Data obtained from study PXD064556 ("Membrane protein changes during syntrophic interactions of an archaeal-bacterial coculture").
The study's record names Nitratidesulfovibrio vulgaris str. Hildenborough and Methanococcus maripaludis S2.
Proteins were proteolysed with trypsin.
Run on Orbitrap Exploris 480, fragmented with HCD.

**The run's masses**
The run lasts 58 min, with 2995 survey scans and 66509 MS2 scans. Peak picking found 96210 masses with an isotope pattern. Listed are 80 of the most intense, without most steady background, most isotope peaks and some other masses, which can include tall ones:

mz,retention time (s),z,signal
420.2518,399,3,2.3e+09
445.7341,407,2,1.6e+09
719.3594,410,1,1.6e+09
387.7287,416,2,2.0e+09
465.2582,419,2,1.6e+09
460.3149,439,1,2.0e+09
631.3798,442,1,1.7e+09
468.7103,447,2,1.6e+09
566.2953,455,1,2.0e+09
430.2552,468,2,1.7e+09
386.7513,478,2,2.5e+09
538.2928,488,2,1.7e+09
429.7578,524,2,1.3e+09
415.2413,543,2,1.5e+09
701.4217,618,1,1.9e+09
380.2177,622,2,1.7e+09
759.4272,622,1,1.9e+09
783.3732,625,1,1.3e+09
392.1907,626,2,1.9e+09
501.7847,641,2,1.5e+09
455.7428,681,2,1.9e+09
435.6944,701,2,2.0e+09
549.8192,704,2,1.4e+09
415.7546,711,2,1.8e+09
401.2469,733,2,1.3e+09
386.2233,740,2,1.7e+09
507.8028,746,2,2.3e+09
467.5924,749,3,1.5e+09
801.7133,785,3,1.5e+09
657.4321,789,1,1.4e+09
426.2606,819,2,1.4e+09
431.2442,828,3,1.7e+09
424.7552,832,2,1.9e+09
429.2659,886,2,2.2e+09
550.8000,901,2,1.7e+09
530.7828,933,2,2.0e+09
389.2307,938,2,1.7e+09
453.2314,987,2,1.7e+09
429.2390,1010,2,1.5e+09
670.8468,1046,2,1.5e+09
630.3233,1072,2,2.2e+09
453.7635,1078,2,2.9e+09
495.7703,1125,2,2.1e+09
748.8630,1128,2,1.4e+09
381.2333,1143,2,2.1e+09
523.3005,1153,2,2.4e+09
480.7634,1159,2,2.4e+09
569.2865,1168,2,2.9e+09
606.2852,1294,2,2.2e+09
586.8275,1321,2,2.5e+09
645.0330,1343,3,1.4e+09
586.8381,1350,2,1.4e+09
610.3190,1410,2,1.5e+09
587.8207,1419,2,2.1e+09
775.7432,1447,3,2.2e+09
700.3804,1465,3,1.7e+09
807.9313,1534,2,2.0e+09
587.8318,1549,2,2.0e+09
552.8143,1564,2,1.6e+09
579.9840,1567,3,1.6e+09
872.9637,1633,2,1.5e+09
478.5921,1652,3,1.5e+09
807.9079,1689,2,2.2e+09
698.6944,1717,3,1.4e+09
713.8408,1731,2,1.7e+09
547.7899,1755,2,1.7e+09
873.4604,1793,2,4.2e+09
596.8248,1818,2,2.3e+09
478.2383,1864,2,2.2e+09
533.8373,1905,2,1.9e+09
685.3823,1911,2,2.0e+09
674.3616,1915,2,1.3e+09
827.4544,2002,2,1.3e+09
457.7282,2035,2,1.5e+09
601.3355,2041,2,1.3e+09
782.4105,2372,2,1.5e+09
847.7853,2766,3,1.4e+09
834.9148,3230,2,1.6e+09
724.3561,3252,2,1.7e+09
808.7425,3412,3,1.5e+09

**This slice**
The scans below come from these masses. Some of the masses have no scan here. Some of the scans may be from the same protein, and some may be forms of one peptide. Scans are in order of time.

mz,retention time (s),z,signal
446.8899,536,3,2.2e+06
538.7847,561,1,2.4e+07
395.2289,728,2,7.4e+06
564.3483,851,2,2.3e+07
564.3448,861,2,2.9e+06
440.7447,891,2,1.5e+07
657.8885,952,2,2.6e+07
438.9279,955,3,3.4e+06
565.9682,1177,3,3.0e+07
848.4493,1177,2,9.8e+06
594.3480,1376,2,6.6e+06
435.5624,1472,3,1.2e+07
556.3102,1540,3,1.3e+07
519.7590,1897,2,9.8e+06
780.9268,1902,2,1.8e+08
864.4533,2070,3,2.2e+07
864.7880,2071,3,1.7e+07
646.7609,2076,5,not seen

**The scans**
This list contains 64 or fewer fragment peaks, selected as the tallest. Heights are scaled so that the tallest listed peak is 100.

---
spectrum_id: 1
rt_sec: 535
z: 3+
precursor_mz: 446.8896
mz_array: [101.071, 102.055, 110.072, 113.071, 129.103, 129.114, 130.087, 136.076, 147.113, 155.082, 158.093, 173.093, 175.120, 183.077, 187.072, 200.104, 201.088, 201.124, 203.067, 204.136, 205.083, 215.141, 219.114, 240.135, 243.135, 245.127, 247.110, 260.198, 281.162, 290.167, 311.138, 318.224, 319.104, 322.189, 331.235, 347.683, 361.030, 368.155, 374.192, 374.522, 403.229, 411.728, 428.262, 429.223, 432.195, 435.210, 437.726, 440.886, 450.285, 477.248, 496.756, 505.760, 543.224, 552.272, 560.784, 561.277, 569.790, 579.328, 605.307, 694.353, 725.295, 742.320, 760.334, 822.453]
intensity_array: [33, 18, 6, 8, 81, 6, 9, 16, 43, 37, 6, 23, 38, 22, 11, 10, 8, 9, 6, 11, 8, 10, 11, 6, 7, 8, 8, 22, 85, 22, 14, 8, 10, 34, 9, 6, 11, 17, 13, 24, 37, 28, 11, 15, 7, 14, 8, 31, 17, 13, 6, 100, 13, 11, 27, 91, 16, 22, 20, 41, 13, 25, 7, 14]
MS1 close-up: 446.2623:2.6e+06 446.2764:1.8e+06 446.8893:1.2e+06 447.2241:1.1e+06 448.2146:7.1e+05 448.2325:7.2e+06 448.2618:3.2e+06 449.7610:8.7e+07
Fragment matches: y8++ 505.760; y9-NH3++ 561.277; y4-H2O++ 281.162; y5 694.353; y1 175.120; y2 322.189; imm Q 101.071; precursor-H2O+++ 440.886; y6++ 411.728; y9-H2O++ 560.784; b7-H2O 742.320; a2 173.093; y4++ 290.167; b2-H2O 183.077; y4 579.328; y10++ 605.307; a1 102.055; y3 450.285; b4-H2O 368.155; y9++ 569.790; b3-H2O 311.138; y6 822.453; y7++ 477.248; internal AQ 200.104; b2 201.088; internal GMKD 432.195; b7 760.334; imm R 129.114; y1-NH3 158.093; y5++ 347.683; y8-H2O++ 496.756
Likeliest peptide: EAQGMKDEKFR, 99%

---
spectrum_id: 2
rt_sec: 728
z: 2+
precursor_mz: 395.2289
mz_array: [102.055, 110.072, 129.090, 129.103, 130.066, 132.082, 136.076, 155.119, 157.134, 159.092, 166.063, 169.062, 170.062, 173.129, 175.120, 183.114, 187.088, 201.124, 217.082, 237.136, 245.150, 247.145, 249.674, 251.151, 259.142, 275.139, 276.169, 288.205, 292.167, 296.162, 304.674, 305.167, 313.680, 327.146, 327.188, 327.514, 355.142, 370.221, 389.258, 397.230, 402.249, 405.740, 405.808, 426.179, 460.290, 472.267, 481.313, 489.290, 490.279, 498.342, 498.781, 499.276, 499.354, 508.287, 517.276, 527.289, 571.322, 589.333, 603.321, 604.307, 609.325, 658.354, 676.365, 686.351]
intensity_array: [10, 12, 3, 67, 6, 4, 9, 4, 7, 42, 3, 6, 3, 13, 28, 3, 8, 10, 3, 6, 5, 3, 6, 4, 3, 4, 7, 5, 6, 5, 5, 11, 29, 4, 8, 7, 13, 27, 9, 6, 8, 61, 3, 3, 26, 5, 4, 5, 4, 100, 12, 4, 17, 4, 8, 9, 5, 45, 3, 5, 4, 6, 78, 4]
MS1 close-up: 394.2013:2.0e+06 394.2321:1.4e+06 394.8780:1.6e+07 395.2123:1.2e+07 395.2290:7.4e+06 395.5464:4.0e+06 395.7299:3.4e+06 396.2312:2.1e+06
Fragment matches: y6 676.365; y5 589.333; y1 175.120; y4 460.290; a2 173.129; b2 201.124; imm E 102.055; y2 276.169; y6-H2O 658.354; y5-H2O 571.322; b2-H2O 183.114; y2-NH3 259.142
Likeliest peptide: LSEALTR, 95%

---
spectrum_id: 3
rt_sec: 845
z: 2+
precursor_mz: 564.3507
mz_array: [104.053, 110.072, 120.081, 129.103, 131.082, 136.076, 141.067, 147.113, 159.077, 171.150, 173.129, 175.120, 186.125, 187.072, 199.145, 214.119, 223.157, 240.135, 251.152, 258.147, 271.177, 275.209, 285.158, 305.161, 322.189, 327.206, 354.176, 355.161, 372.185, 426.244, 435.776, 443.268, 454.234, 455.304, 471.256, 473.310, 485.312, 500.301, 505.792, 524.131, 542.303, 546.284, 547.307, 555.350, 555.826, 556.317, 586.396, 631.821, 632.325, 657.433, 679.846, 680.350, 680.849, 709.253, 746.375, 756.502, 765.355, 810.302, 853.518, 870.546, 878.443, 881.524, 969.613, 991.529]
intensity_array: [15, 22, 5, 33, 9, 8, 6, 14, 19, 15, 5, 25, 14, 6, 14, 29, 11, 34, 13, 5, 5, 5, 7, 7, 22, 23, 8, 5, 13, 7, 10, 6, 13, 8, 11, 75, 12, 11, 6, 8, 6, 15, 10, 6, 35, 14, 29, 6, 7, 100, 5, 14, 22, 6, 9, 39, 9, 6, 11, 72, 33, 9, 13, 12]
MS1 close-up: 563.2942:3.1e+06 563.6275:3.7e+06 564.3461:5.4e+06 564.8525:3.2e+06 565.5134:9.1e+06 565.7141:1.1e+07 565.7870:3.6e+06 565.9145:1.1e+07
Fragment matches: y6 657.433; y4 473.310; y8 870.546; y7 756.502; b3-H2O 240.135; y1-H2O 129.103; internal VN 214.119; y5 586.396; internal PTK 327.206; b2 159.077; internal VN-CO 186.125; y1 147.113; y9 969.613; b5-NH3 454.234; b4 372.185; y9++ 485.312; y8-NH3 853.518; b5 471.256; y8++ 435.776; a2 131.082; b4-H2O 354.176; y4-H2O 455.304; internal NVA 285.158; b2-H2O 141.067; y2 275.209; b4-NH3 355.161; b3 258.147
Likeliest peptide: GTVNVALPTKK, 90%

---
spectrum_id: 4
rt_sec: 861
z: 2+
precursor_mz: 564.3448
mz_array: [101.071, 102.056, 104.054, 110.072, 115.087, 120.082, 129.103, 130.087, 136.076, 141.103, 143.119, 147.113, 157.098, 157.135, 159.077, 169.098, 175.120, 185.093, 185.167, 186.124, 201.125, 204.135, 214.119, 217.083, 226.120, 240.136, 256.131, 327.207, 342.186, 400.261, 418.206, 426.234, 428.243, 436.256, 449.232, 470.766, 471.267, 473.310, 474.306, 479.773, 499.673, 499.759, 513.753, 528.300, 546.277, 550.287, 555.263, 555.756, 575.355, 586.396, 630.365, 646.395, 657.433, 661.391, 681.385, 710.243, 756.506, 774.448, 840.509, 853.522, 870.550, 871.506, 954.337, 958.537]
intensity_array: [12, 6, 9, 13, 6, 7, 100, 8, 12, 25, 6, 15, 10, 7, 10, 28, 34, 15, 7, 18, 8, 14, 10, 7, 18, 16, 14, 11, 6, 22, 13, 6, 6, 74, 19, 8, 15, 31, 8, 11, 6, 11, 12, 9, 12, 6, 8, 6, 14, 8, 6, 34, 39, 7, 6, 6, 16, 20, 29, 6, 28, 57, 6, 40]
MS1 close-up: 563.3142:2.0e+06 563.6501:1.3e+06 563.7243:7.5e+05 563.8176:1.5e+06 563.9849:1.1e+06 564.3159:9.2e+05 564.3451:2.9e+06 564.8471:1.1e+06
The same precursor as scan 3 and at about the same time. Recurring here: scan 3's b2, y1, y4, y5, y6, y7 and y8.
Fragment matches: y1-H2O 129.103; y6 657.433; y4 473.310; y8 870.550; b3-H2O 240.136; y7 756.506; y1 147.113; b2 159.077; y5 586.396; y1-NH3 130.087; y8-NH3 853.522
Likeliest peptide: GTVNVALPTKK, 99%

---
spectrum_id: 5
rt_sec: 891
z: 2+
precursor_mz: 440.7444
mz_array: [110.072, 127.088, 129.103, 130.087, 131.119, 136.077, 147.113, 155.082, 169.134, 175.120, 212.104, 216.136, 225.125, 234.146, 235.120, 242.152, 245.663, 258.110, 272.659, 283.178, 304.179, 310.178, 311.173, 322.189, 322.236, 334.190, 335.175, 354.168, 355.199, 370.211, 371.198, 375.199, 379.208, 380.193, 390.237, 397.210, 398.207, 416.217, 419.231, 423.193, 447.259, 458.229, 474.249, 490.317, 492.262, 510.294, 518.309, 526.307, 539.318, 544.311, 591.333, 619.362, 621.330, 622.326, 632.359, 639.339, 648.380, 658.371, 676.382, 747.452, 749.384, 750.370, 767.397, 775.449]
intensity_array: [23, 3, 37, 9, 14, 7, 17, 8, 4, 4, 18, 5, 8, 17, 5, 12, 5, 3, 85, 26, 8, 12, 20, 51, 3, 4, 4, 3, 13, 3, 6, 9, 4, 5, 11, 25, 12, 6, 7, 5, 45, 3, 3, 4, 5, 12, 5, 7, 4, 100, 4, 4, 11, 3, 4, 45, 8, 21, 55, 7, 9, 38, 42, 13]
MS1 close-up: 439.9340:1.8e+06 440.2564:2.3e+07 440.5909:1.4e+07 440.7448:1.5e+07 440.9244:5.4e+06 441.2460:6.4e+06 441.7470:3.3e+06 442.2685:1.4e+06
Fragment matches: y5 639.339; y6 767.397; y6-NH3 750.370; y1-H2O 129.103; y3 397.210; y1 147.113; b2 242.152; y2 310.178; y4 510.294; y5-H2O 621.330; y1-NH3 130.087; y6-H2O++ 375.199; y6-H2O 749.384; b2-NH3 225.125; imm Y 136.077; b3 371.198; internal QEIS 458.229; b3-NH3 354.168
Likeliest peptide: IQEISYK, 99%
Apparently also in the isolation window: AIHPVTGVPGGVSK, 3+, precursor 440.26. Ions: y2 234.146; b3 322.189; y4 390.237; y5 447.259; b5 518.309; y6 544.311; b6 619.362; b7 676.382; b8 775.449

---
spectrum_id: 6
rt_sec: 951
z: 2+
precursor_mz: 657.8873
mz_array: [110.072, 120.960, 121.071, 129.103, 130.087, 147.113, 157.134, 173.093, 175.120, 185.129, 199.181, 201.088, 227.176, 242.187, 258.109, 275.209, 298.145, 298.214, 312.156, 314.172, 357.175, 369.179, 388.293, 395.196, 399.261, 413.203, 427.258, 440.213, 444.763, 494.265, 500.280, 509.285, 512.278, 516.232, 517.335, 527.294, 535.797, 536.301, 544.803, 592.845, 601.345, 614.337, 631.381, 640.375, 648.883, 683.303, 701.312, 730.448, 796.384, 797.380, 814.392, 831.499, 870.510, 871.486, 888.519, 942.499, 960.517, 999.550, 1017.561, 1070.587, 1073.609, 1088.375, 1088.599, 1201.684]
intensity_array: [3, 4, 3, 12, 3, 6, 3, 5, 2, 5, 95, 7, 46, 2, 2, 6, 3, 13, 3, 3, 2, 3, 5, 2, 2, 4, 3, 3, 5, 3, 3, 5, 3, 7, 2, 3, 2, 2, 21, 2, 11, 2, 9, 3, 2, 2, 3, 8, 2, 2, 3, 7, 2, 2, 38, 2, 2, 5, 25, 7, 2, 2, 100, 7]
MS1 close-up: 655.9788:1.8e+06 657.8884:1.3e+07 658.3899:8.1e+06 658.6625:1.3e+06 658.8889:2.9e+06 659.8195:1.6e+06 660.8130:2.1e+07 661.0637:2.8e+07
Fragment matches: y10 1088.599; a2 199.181; b2 227.176; y8 888.519; y9 1017.561; y10++ 544.803; b3 298.214; y1-H2O 129.103; y11++ 601.345; y5 631.381; y6 730.448; y10-H2O 1070.587; y11 1201.684; y7 831.499; internal AE 201.088; y1 147.113; y2 275.209; internal IA 185.129; y9++ 509.285; y9-H2O 999.550; internal AE-CO 173.093; y3 388.293; y8++ 444.763; y9-H2O++ 500.280; b4 427.258; internal IAE 314.172; internal IA-CO 157.134; y1-NH3 130.087; y4 517.335; y8-H2O 870.510; y8-NH3 871.486; precursor-H2O++ 648.883; y10-H2O++ 13C 536.301; a4 399.261; internal AEG 258.109; y10-H2O++ 535.797; internal LK 242.187
Likeliest peptide: IIAEGTVNELKK, 99%

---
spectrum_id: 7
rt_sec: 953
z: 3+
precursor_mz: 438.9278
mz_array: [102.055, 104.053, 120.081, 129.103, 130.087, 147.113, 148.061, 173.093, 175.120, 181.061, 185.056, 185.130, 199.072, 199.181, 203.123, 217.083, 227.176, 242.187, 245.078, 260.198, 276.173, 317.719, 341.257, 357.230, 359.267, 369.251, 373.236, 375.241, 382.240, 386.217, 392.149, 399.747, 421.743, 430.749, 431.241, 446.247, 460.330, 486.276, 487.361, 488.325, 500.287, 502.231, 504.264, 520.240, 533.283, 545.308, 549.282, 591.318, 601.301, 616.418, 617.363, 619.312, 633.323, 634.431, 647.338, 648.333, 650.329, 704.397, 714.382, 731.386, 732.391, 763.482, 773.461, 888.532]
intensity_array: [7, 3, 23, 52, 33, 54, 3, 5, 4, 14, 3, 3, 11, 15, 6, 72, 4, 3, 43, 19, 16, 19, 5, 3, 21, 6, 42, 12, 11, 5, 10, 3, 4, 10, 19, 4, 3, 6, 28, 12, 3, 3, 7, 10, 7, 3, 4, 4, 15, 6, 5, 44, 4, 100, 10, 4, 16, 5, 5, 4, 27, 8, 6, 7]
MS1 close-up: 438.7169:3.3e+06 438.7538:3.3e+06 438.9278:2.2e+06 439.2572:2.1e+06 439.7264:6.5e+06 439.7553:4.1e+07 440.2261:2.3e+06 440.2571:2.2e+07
Same neutral mass as scan 6, at another charge and at about the same time. The peaks in common include scan 6's b2, y1 and y8.
Fragment matches: y1 147.113; y1-H2O 129.103; y1-NH3 130.087; a2 199.181; imm E 102.055; y8 888.532; b2 227.176; y9-H2O++ 500.287
Likeliest peptide: IIAEGTVNELKK, 80%
Apparently also in the isolation window: DEFKVIK, 2+, precursor 439.76. Ions: b2 245.078; y2 260.198; y3 359.267; y4 487.361; b4 520.240; b5 619.312; y5 634.431; b6 732.391

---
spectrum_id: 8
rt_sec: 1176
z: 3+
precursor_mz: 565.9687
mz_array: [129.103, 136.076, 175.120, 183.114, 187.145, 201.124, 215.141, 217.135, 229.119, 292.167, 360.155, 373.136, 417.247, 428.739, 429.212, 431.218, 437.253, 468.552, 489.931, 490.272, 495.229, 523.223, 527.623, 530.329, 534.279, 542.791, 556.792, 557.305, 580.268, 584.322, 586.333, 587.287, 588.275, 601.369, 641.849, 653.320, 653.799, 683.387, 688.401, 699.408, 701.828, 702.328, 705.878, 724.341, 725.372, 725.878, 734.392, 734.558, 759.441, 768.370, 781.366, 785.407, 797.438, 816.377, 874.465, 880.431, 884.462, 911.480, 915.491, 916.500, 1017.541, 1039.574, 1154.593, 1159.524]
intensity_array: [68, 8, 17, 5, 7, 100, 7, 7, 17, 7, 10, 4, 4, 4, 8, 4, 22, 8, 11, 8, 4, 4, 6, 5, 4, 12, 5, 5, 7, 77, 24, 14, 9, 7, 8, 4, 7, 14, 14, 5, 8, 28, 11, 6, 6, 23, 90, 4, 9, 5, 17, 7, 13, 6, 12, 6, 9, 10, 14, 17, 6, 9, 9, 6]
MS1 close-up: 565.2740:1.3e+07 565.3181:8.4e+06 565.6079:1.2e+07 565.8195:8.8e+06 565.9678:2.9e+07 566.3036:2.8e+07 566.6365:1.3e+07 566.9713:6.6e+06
Fragment matches: a2 201.124; y13++ 734.392; y4 584.322; y13-NH3++ 725.878; y3 437.253; b2 229.119; y1 175.120; y5 683.387; y6 797.438; y13+++ 489.931; y12++ 705.878; y7 911.480; y9 1154.593; y8 1039.574; y10++ 641.849; imm Y 136.076; b8 785.407; y14+++ 527.623; b11++ 556.792
Likeliest peptide: DLGGAKDKNNVFYVR, 99%
Apparently also in the isolation window: AGEDASALIER, 2+, precursor 566.29. Ions: b4 373.136; y3 417.247; y4 530.329; y5 601.369; y6 688.401; y7 759.441; y8 874.465

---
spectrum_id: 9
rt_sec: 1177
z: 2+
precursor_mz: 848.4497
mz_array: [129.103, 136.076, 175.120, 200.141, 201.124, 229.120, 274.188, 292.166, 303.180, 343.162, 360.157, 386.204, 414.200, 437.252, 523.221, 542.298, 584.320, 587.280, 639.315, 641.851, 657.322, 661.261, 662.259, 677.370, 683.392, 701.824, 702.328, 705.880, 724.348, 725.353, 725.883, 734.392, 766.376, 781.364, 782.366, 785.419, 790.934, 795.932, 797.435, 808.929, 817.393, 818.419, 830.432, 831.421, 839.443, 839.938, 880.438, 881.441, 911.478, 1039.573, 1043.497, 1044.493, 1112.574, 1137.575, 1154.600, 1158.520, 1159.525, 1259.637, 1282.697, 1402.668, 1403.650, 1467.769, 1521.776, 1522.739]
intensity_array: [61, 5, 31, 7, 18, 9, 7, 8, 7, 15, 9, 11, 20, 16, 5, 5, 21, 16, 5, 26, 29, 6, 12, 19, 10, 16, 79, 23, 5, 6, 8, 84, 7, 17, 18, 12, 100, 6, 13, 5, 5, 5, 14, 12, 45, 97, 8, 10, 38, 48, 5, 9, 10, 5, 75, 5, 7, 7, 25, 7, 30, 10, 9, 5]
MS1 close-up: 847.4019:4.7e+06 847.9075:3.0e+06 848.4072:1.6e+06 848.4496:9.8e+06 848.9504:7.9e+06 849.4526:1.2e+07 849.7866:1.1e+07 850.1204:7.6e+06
The same neutral mass as scan 8, at another charge and at about the same time. Shared peaks include that scan's y5, y6, y7, y8, y9, y10++, y12++ and y13++.
Fragment matches: y14++ 790.934; precursor-NH3++ 839.938; y13++ 734.392; y9 1154.600; y8 1039.573; precursor-H2O++ 839.443; y7 911.478; y1 175.120; b7 657.322; y10++ 641.851; y10 1282.697; y12++ 705.880; y4 584.320; b5 414.200; y11++ 677.370; a2 201.124; y3 437.252; b4 343.162; y6 797.435; b8 785.419; a5 386.204; y13 1467.769; b11 1112.574; y5 683.392; b14 1521.776; b2 229.120; y13-NH3++ 725.883; y2 274.188; b12 1259.637; internal AK 200.141; b7-H2O 639.315; y9-NH3 1137.575; b6 542.298; imm Y 136.076
Likeliest peptide: DLGGAKDKNNVFYVR, 99%
Apparently also in the isolation window: YKPFDYVGHPEADR, 2+, precursor 847.40. Ions: b2 292.166; y5 587.280; y7 781.364; y9 1043.497; y10 1158.520

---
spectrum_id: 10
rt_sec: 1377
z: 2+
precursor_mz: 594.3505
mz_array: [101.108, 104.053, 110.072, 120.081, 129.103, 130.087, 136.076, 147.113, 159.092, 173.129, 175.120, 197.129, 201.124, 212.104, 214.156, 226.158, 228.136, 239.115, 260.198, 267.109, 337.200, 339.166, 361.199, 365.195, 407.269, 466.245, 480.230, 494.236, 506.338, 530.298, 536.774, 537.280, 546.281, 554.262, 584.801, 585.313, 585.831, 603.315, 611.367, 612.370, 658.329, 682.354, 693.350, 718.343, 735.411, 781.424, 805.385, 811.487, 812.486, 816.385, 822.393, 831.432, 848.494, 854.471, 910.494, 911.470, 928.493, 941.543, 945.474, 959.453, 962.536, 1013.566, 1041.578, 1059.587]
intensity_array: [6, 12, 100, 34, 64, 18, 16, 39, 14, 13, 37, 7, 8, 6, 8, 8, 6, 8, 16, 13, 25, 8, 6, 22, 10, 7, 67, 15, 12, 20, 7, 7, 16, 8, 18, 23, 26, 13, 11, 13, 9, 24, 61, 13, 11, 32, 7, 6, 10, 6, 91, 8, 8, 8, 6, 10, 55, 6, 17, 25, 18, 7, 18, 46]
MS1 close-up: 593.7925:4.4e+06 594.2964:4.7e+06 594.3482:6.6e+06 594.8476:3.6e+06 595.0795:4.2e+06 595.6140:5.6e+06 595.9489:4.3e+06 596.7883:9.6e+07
Fragment matches: y1-H2O 129.103; b8 928.493; y9 1059.587; y1 147.113; imm F 120.081; b7 781.424; precursor-NH3++ 585.831; b6 682.354; y9++ 530.298; b9 1041.578; y8 962.536; y1-NH3 130.087; y2 260.198; y4 506.338; y6 735.411; y3 407.269; b8-NH3 911.470; y7 848.494; b2 226.158; internal PNLND 554.262; a1 101.108
Likeliest peptide: KPNLNDVFIK, 90%

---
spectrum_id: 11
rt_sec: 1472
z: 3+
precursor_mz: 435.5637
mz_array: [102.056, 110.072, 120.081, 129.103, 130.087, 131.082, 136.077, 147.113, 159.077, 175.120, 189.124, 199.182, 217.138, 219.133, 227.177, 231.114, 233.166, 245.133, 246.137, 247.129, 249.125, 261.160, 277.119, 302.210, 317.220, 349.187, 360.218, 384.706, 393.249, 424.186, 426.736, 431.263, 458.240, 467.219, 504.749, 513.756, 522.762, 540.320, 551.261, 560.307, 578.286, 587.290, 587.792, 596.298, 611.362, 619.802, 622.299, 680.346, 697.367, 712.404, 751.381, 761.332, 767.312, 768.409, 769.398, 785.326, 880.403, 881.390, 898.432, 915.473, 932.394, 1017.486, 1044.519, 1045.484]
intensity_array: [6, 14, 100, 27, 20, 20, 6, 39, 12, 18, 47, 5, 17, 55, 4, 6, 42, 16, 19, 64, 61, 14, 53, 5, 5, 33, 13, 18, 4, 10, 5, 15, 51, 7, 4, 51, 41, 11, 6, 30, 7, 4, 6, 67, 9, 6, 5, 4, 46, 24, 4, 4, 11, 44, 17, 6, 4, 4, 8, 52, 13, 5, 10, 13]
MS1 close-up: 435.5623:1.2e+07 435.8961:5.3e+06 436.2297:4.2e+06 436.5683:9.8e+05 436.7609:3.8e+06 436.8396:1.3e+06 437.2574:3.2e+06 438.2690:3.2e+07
Fragment matches: imm F 120.081; y10++ 596.298; internal FE-CO 249.125; internal FE 277.119; y8 915.473; y9-H2O++ 513.756; y8++ 458.240; y6 697.367; y7 768.409; a2 233.166; y9++ 522.762; y1 147.113; y6++ 349.187; y5 560.307; y1-H2O 129.103; y1-NH3 130.087; y7++ 384.706; y4 431.263; imm H 110.072; b2 261.160; b9 1045.484; internal FEF 424.186; y9 1044.519; imm E 102.056; y10-H2O++ 13C 587.792; a9 1017.486; y3 317.220; y10-H2O++ 587.290; y6-NH3 680.346; y7-NH3 751.381
Likeliest peptide: IFEFAHENGLK, 99%

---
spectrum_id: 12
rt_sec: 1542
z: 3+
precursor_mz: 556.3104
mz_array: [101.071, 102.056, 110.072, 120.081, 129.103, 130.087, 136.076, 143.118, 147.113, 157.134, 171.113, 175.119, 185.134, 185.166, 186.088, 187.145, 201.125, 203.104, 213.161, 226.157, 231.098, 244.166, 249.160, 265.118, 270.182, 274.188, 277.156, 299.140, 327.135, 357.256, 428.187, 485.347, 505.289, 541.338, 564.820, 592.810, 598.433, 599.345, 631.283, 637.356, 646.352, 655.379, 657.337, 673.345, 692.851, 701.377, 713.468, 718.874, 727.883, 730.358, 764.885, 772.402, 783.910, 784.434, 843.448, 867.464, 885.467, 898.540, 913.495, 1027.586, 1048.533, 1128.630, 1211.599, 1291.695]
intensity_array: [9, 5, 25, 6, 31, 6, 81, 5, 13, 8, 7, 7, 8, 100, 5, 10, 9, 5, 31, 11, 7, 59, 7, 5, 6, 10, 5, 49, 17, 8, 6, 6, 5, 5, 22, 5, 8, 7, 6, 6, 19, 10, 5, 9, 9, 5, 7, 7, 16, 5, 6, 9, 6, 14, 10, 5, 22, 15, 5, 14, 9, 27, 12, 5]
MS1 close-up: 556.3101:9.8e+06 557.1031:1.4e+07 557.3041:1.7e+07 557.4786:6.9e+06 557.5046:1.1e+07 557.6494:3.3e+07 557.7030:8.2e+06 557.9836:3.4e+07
Fragment matches: a2 185.166; imm Y 136.076; y2 244.166; internal YY-CO 299.140; y1-H2O 129.103; b2 213.161; y10 1128.630; y10++ 564.820; y11++ 646.352; internal YY 327.135; y12++ 727.883; y8 898.540; y9 1027.586; y1 147.113; y2-H2O 226.157; y5 598.433; y3 357.256; internal IY-CO 249.160; y12-H2O++ 718.874; internal TE 231.098; y1-NH3 130.087; y4 485.347; internal YYT 428.187; internal IY 277.156; imm E 102.056; internal TE-CO 203.104; y9-H2O++ 505.289; internal YT 265.118; y11 1291.695; internal NA 186.088
Likeliest peptide: VIYYTENADLKIPK, 99%

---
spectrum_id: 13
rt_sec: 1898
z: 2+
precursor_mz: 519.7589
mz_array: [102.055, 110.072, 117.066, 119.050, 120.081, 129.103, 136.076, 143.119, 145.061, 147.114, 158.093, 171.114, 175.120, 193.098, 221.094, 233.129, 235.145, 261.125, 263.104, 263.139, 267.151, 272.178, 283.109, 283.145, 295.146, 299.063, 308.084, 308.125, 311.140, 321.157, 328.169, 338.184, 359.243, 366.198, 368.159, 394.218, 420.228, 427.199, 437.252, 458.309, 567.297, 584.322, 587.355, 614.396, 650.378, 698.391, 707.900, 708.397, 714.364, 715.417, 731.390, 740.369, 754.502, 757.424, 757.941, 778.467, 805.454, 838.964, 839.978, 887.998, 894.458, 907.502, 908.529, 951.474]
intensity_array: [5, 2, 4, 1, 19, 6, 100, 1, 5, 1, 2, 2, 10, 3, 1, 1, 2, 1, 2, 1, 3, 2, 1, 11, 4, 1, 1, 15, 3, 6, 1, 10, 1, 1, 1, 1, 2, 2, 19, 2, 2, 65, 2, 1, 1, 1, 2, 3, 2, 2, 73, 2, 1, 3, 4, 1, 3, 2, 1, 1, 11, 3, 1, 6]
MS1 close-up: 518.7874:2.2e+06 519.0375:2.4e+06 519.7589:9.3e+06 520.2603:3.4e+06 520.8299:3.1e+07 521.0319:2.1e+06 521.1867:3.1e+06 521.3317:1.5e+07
Fragment matches: imm Y 136.076; y5 731.390; y4 584.322; y3 437.252; imm F 120.081; b3 308.125; internal YF-CO 283.145; y6 894.458; y1 175.120; y2 338.184; y7 951.474; y2-NH3 321.157; b2 145.061; internal FF 295.146; a2 117.066; internal YF 311.140; internal GY-CO 193.098; internal FF-CO 267.151; y3-NH3 420.228; y1-NH3 158.093; internal VY-CO 235.145; y4-NH3 567.297; y5-NH3 714.364; internal GY 221.094; internal VY 263.139; internal GYF 368.159; y5++ 366.198
Likeliest peptide: SGYFFVYR, 99%

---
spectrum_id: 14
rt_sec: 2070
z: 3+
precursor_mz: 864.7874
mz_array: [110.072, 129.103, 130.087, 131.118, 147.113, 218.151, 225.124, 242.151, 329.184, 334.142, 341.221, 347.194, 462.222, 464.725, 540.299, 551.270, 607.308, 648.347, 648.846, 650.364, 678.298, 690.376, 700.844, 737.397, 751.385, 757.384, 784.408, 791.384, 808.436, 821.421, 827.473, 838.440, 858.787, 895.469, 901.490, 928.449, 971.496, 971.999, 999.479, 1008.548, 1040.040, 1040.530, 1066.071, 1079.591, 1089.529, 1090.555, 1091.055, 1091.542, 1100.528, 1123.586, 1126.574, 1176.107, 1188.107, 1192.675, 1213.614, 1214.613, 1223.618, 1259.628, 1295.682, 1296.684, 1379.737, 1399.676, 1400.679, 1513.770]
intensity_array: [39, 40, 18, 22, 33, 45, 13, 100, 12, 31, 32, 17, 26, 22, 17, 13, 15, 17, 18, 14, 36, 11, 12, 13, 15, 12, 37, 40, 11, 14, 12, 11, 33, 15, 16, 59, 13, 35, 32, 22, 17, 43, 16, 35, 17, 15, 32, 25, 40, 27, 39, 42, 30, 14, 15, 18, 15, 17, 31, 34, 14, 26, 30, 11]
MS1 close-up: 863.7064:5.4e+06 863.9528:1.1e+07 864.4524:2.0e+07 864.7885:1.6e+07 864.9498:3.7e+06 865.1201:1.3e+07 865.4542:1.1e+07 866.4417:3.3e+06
Fragment matches: b2 242.151; y8 928.449; y2 218.151; y10 1100.528; y7 791.384; y1-H2O 129.103; imm H 110.072; y6 678.298; y19++ 13C 971.999; b11 1079.591; y1 147.113; b3 341.221; y9 999.479; y21++ 13C 1091.055; y13 13C 1400.679; y4 462.222; y13 1399.676; b10 1008.548; y8++ 464.725; y1-NH3 130.087; b24-NH3++ 1214.613; b11++ 540.299; y3 347.194; y21++ 1090.555; y11 1213.614; b9 895.469; y11++ 607.308; b12 1192.675; b6 650.364; b7 737.397; y19++ 971.496; b2-NH3 225.124; y3-H2O 329.184; b8 808.436
Likeliest peptide: LQVATHSASLALGELTAHLTDDEAK as its M+1 isotope, 99%

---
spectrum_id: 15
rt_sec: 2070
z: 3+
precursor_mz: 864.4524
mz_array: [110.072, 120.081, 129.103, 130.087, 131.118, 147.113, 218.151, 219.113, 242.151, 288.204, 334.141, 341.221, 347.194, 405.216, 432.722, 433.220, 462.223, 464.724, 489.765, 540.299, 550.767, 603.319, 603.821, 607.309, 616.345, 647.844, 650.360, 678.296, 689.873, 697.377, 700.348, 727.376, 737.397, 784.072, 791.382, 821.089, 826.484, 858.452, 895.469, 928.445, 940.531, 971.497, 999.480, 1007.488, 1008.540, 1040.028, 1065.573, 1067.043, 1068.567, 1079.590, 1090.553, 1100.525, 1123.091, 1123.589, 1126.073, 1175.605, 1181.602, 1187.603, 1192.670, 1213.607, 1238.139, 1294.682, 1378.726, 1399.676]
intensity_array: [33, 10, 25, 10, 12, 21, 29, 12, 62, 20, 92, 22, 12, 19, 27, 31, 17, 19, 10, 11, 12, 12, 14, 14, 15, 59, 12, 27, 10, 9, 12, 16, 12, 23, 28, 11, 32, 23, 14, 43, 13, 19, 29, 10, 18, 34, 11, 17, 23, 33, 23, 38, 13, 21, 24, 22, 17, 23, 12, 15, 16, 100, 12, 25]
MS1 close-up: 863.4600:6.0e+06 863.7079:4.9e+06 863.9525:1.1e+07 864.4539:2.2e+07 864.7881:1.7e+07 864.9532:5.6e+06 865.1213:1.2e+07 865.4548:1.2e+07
Fragment matches: b2 242.151; y8 928.445; y10 1100.525; y20++ 1040.028; imm H 110.072; b11 1079.590; y2 218.151; y9 999.480; y7 791.382; y6 678.296; y13 1399.676; y1-H2O 129.103; y22++ 1126.073; y23+++ 784.072; y21++ 1090.553; b23++ 1187.603; precursor-H2O+++ 858.452; y23++ 1175.605; b3 341.221; y1 147.113; b22++ 13C 1123.589; y8++ 464.724; y19++ 971.497; y4 462.223; y11 1213.607; b13-H2O++ 616.345; y11++ 607.309; b9 895.469; b22++ 1123.091; b12 1192.670; b7 737.397; b6 650.360; y13++ 700.348; y3 347.194; y10++ 550.767; b21++ 1065.573; b11++ 540.299; b14++ 689.873; y1-NH3 130.087
Likeliest peptide: LQVATHSASLALGELTAHLTDDEAK, 99%

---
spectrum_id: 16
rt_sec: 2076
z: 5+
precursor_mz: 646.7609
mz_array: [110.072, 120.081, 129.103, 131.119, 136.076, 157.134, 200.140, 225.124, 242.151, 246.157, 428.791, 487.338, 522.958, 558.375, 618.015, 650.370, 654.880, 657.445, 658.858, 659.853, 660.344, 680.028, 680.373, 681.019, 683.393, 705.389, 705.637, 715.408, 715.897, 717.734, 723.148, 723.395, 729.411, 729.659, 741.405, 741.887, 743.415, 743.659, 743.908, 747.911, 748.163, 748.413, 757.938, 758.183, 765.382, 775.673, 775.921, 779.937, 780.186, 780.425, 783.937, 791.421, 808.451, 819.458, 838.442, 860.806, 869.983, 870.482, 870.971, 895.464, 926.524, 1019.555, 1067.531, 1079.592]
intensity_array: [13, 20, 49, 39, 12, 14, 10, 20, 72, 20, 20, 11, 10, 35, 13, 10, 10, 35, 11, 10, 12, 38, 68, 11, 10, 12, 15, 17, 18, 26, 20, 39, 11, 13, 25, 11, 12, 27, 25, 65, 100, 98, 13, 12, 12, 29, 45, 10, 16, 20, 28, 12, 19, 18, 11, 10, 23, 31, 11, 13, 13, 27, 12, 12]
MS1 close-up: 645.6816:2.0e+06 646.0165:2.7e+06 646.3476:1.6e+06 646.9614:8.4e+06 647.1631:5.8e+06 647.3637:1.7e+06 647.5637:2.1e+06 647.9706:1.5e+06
Relative to scan 15, this peptide measures about 638.43 Da heavier. Recurring here: scan 15's b2, b6, b9 and b11. Shifted by that mass, divided by the ion's charge: scan 15's y8++ to 783.937 (y14++ here), y10++ to 869.983 (y16++ here), y11++ to 926.524 (y17++ here), y13++ to 1019.555 (y19++ here).
Fragment matches: b2 242.151; y1-H2O 129.103; y6 657.445; y5 558.375; y16++ 13C 870.482; y14++ 783.937; y19++ 1019.555; y20+++ 717.734; y21+++ 741.405; y16++ 869.983; b2-NH3 225.124; y8++ 428.791; y15++ 819.458; y13++ 715.408; imm H 110.072; y17++ 926.524; b9 895.464; y17+++ 618.015; b11 1079.592; y4 487.338; y12++ 658.858; y14+++ 522.958; y3-NH3++ 200.140; y25+++ 860.806; b6 650.370
Likeliest peptide: LQVATHSASLALGELTAHLTDDEAKVAAIRK, 99%

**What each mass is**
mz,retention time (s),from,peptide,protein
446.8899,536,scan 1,EAQGMKDEKFR,Conserved domain protein (Q72DL7)
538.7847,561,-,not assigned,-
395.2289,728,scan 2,LSEALTR,Conserved domain protein (Q72DL7)
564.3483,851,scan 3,GTVNVALPTKK,"Methyl-accepting chemotaxis protein, putative (Q726S1)"
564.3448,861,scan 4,GTVNVALPTKK,"Methyl-accepting chemotaxis protein, putative (Q726S1)"
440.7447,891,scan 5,IQEISYK,ABC transporter ATP binding protein family member (Q6M0V1)
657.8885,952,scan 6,IIAEGTVNELKK,ABC transporter ATP binding protein family member (Q6M0V1)
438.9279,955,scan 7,IIAEGTVNELKK (uncertain),"ABC transporter ATP binding protein family member (Q6M0V1), if the peptide is right"
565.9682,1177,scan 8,DLGGAKDKNNVFYVR,"Methyl-accepting chemotaxis protein, putative (Q726S1)"
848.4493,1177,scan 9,DLGGAKDKNNVFYVR,"Methyl-accepting chemotaxis protein, putative (Q726S1)"
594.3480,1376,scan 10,KPNLNDVFIK,ABC transporter ATP binding protein family member (Q6M0V1)
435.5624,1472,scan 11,IFEFAHENGLK,ABC transporter ATP binding protein family member (Q6M0V1)
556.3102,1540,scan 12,VIYYTENADLKIPK,ABC transporter ATP binding protein family member (Q6M0V1)
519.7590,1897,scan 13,SGYFFVYR,"Methyl-accepting chemotaxis protein, putative (Q726S1)"
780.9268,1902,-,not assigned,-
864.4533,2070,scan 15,LQVATHSASLALGELTAHLTDDEAK,"Methyl-accepting chemotaxis protein, putative (Q726S1)"
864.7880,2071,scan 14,LQVATHSASLALGELTAHLTDDEAK as its M+1 isotope,"Methyl-accepting chemotaxis protein, putative (Q726S1)"
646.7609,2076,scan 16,LQVATHSASLALGELTAHLTDDEAKVAAIRK,"Methyl-accepting chemotaxis protein, putative (Q726S1)"

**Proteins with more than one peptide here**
- Scans 1 and 2: 2 peptides of Conserved domain protein (DVU_0912, Q72DL7, Nitratidesulfovibrio vulgaris). These scans cover residues 119-129 and 182-188 of its 194 residues.
- Scans 3, 4, 8, 9, 13, 14, 15 and 16: 5 peptides of Methyl-accepting chemotaxis protein, putative (DVU_3035, Q726S1, Nitratidesulfovibrio vulgaris). These scans cover residues 3-33, 45-63 and 69-83 of its 550 residues.
- Scans 5, 6, 10, 11 and 12: 5 peptides of ABC transporter ATP binding protein family member (MMP0167, Q6M0V1, Methanococcus maripaludis). These scans cover residues 213-224 and 255-296 of its 322 residues. Scan 7 may belong here too.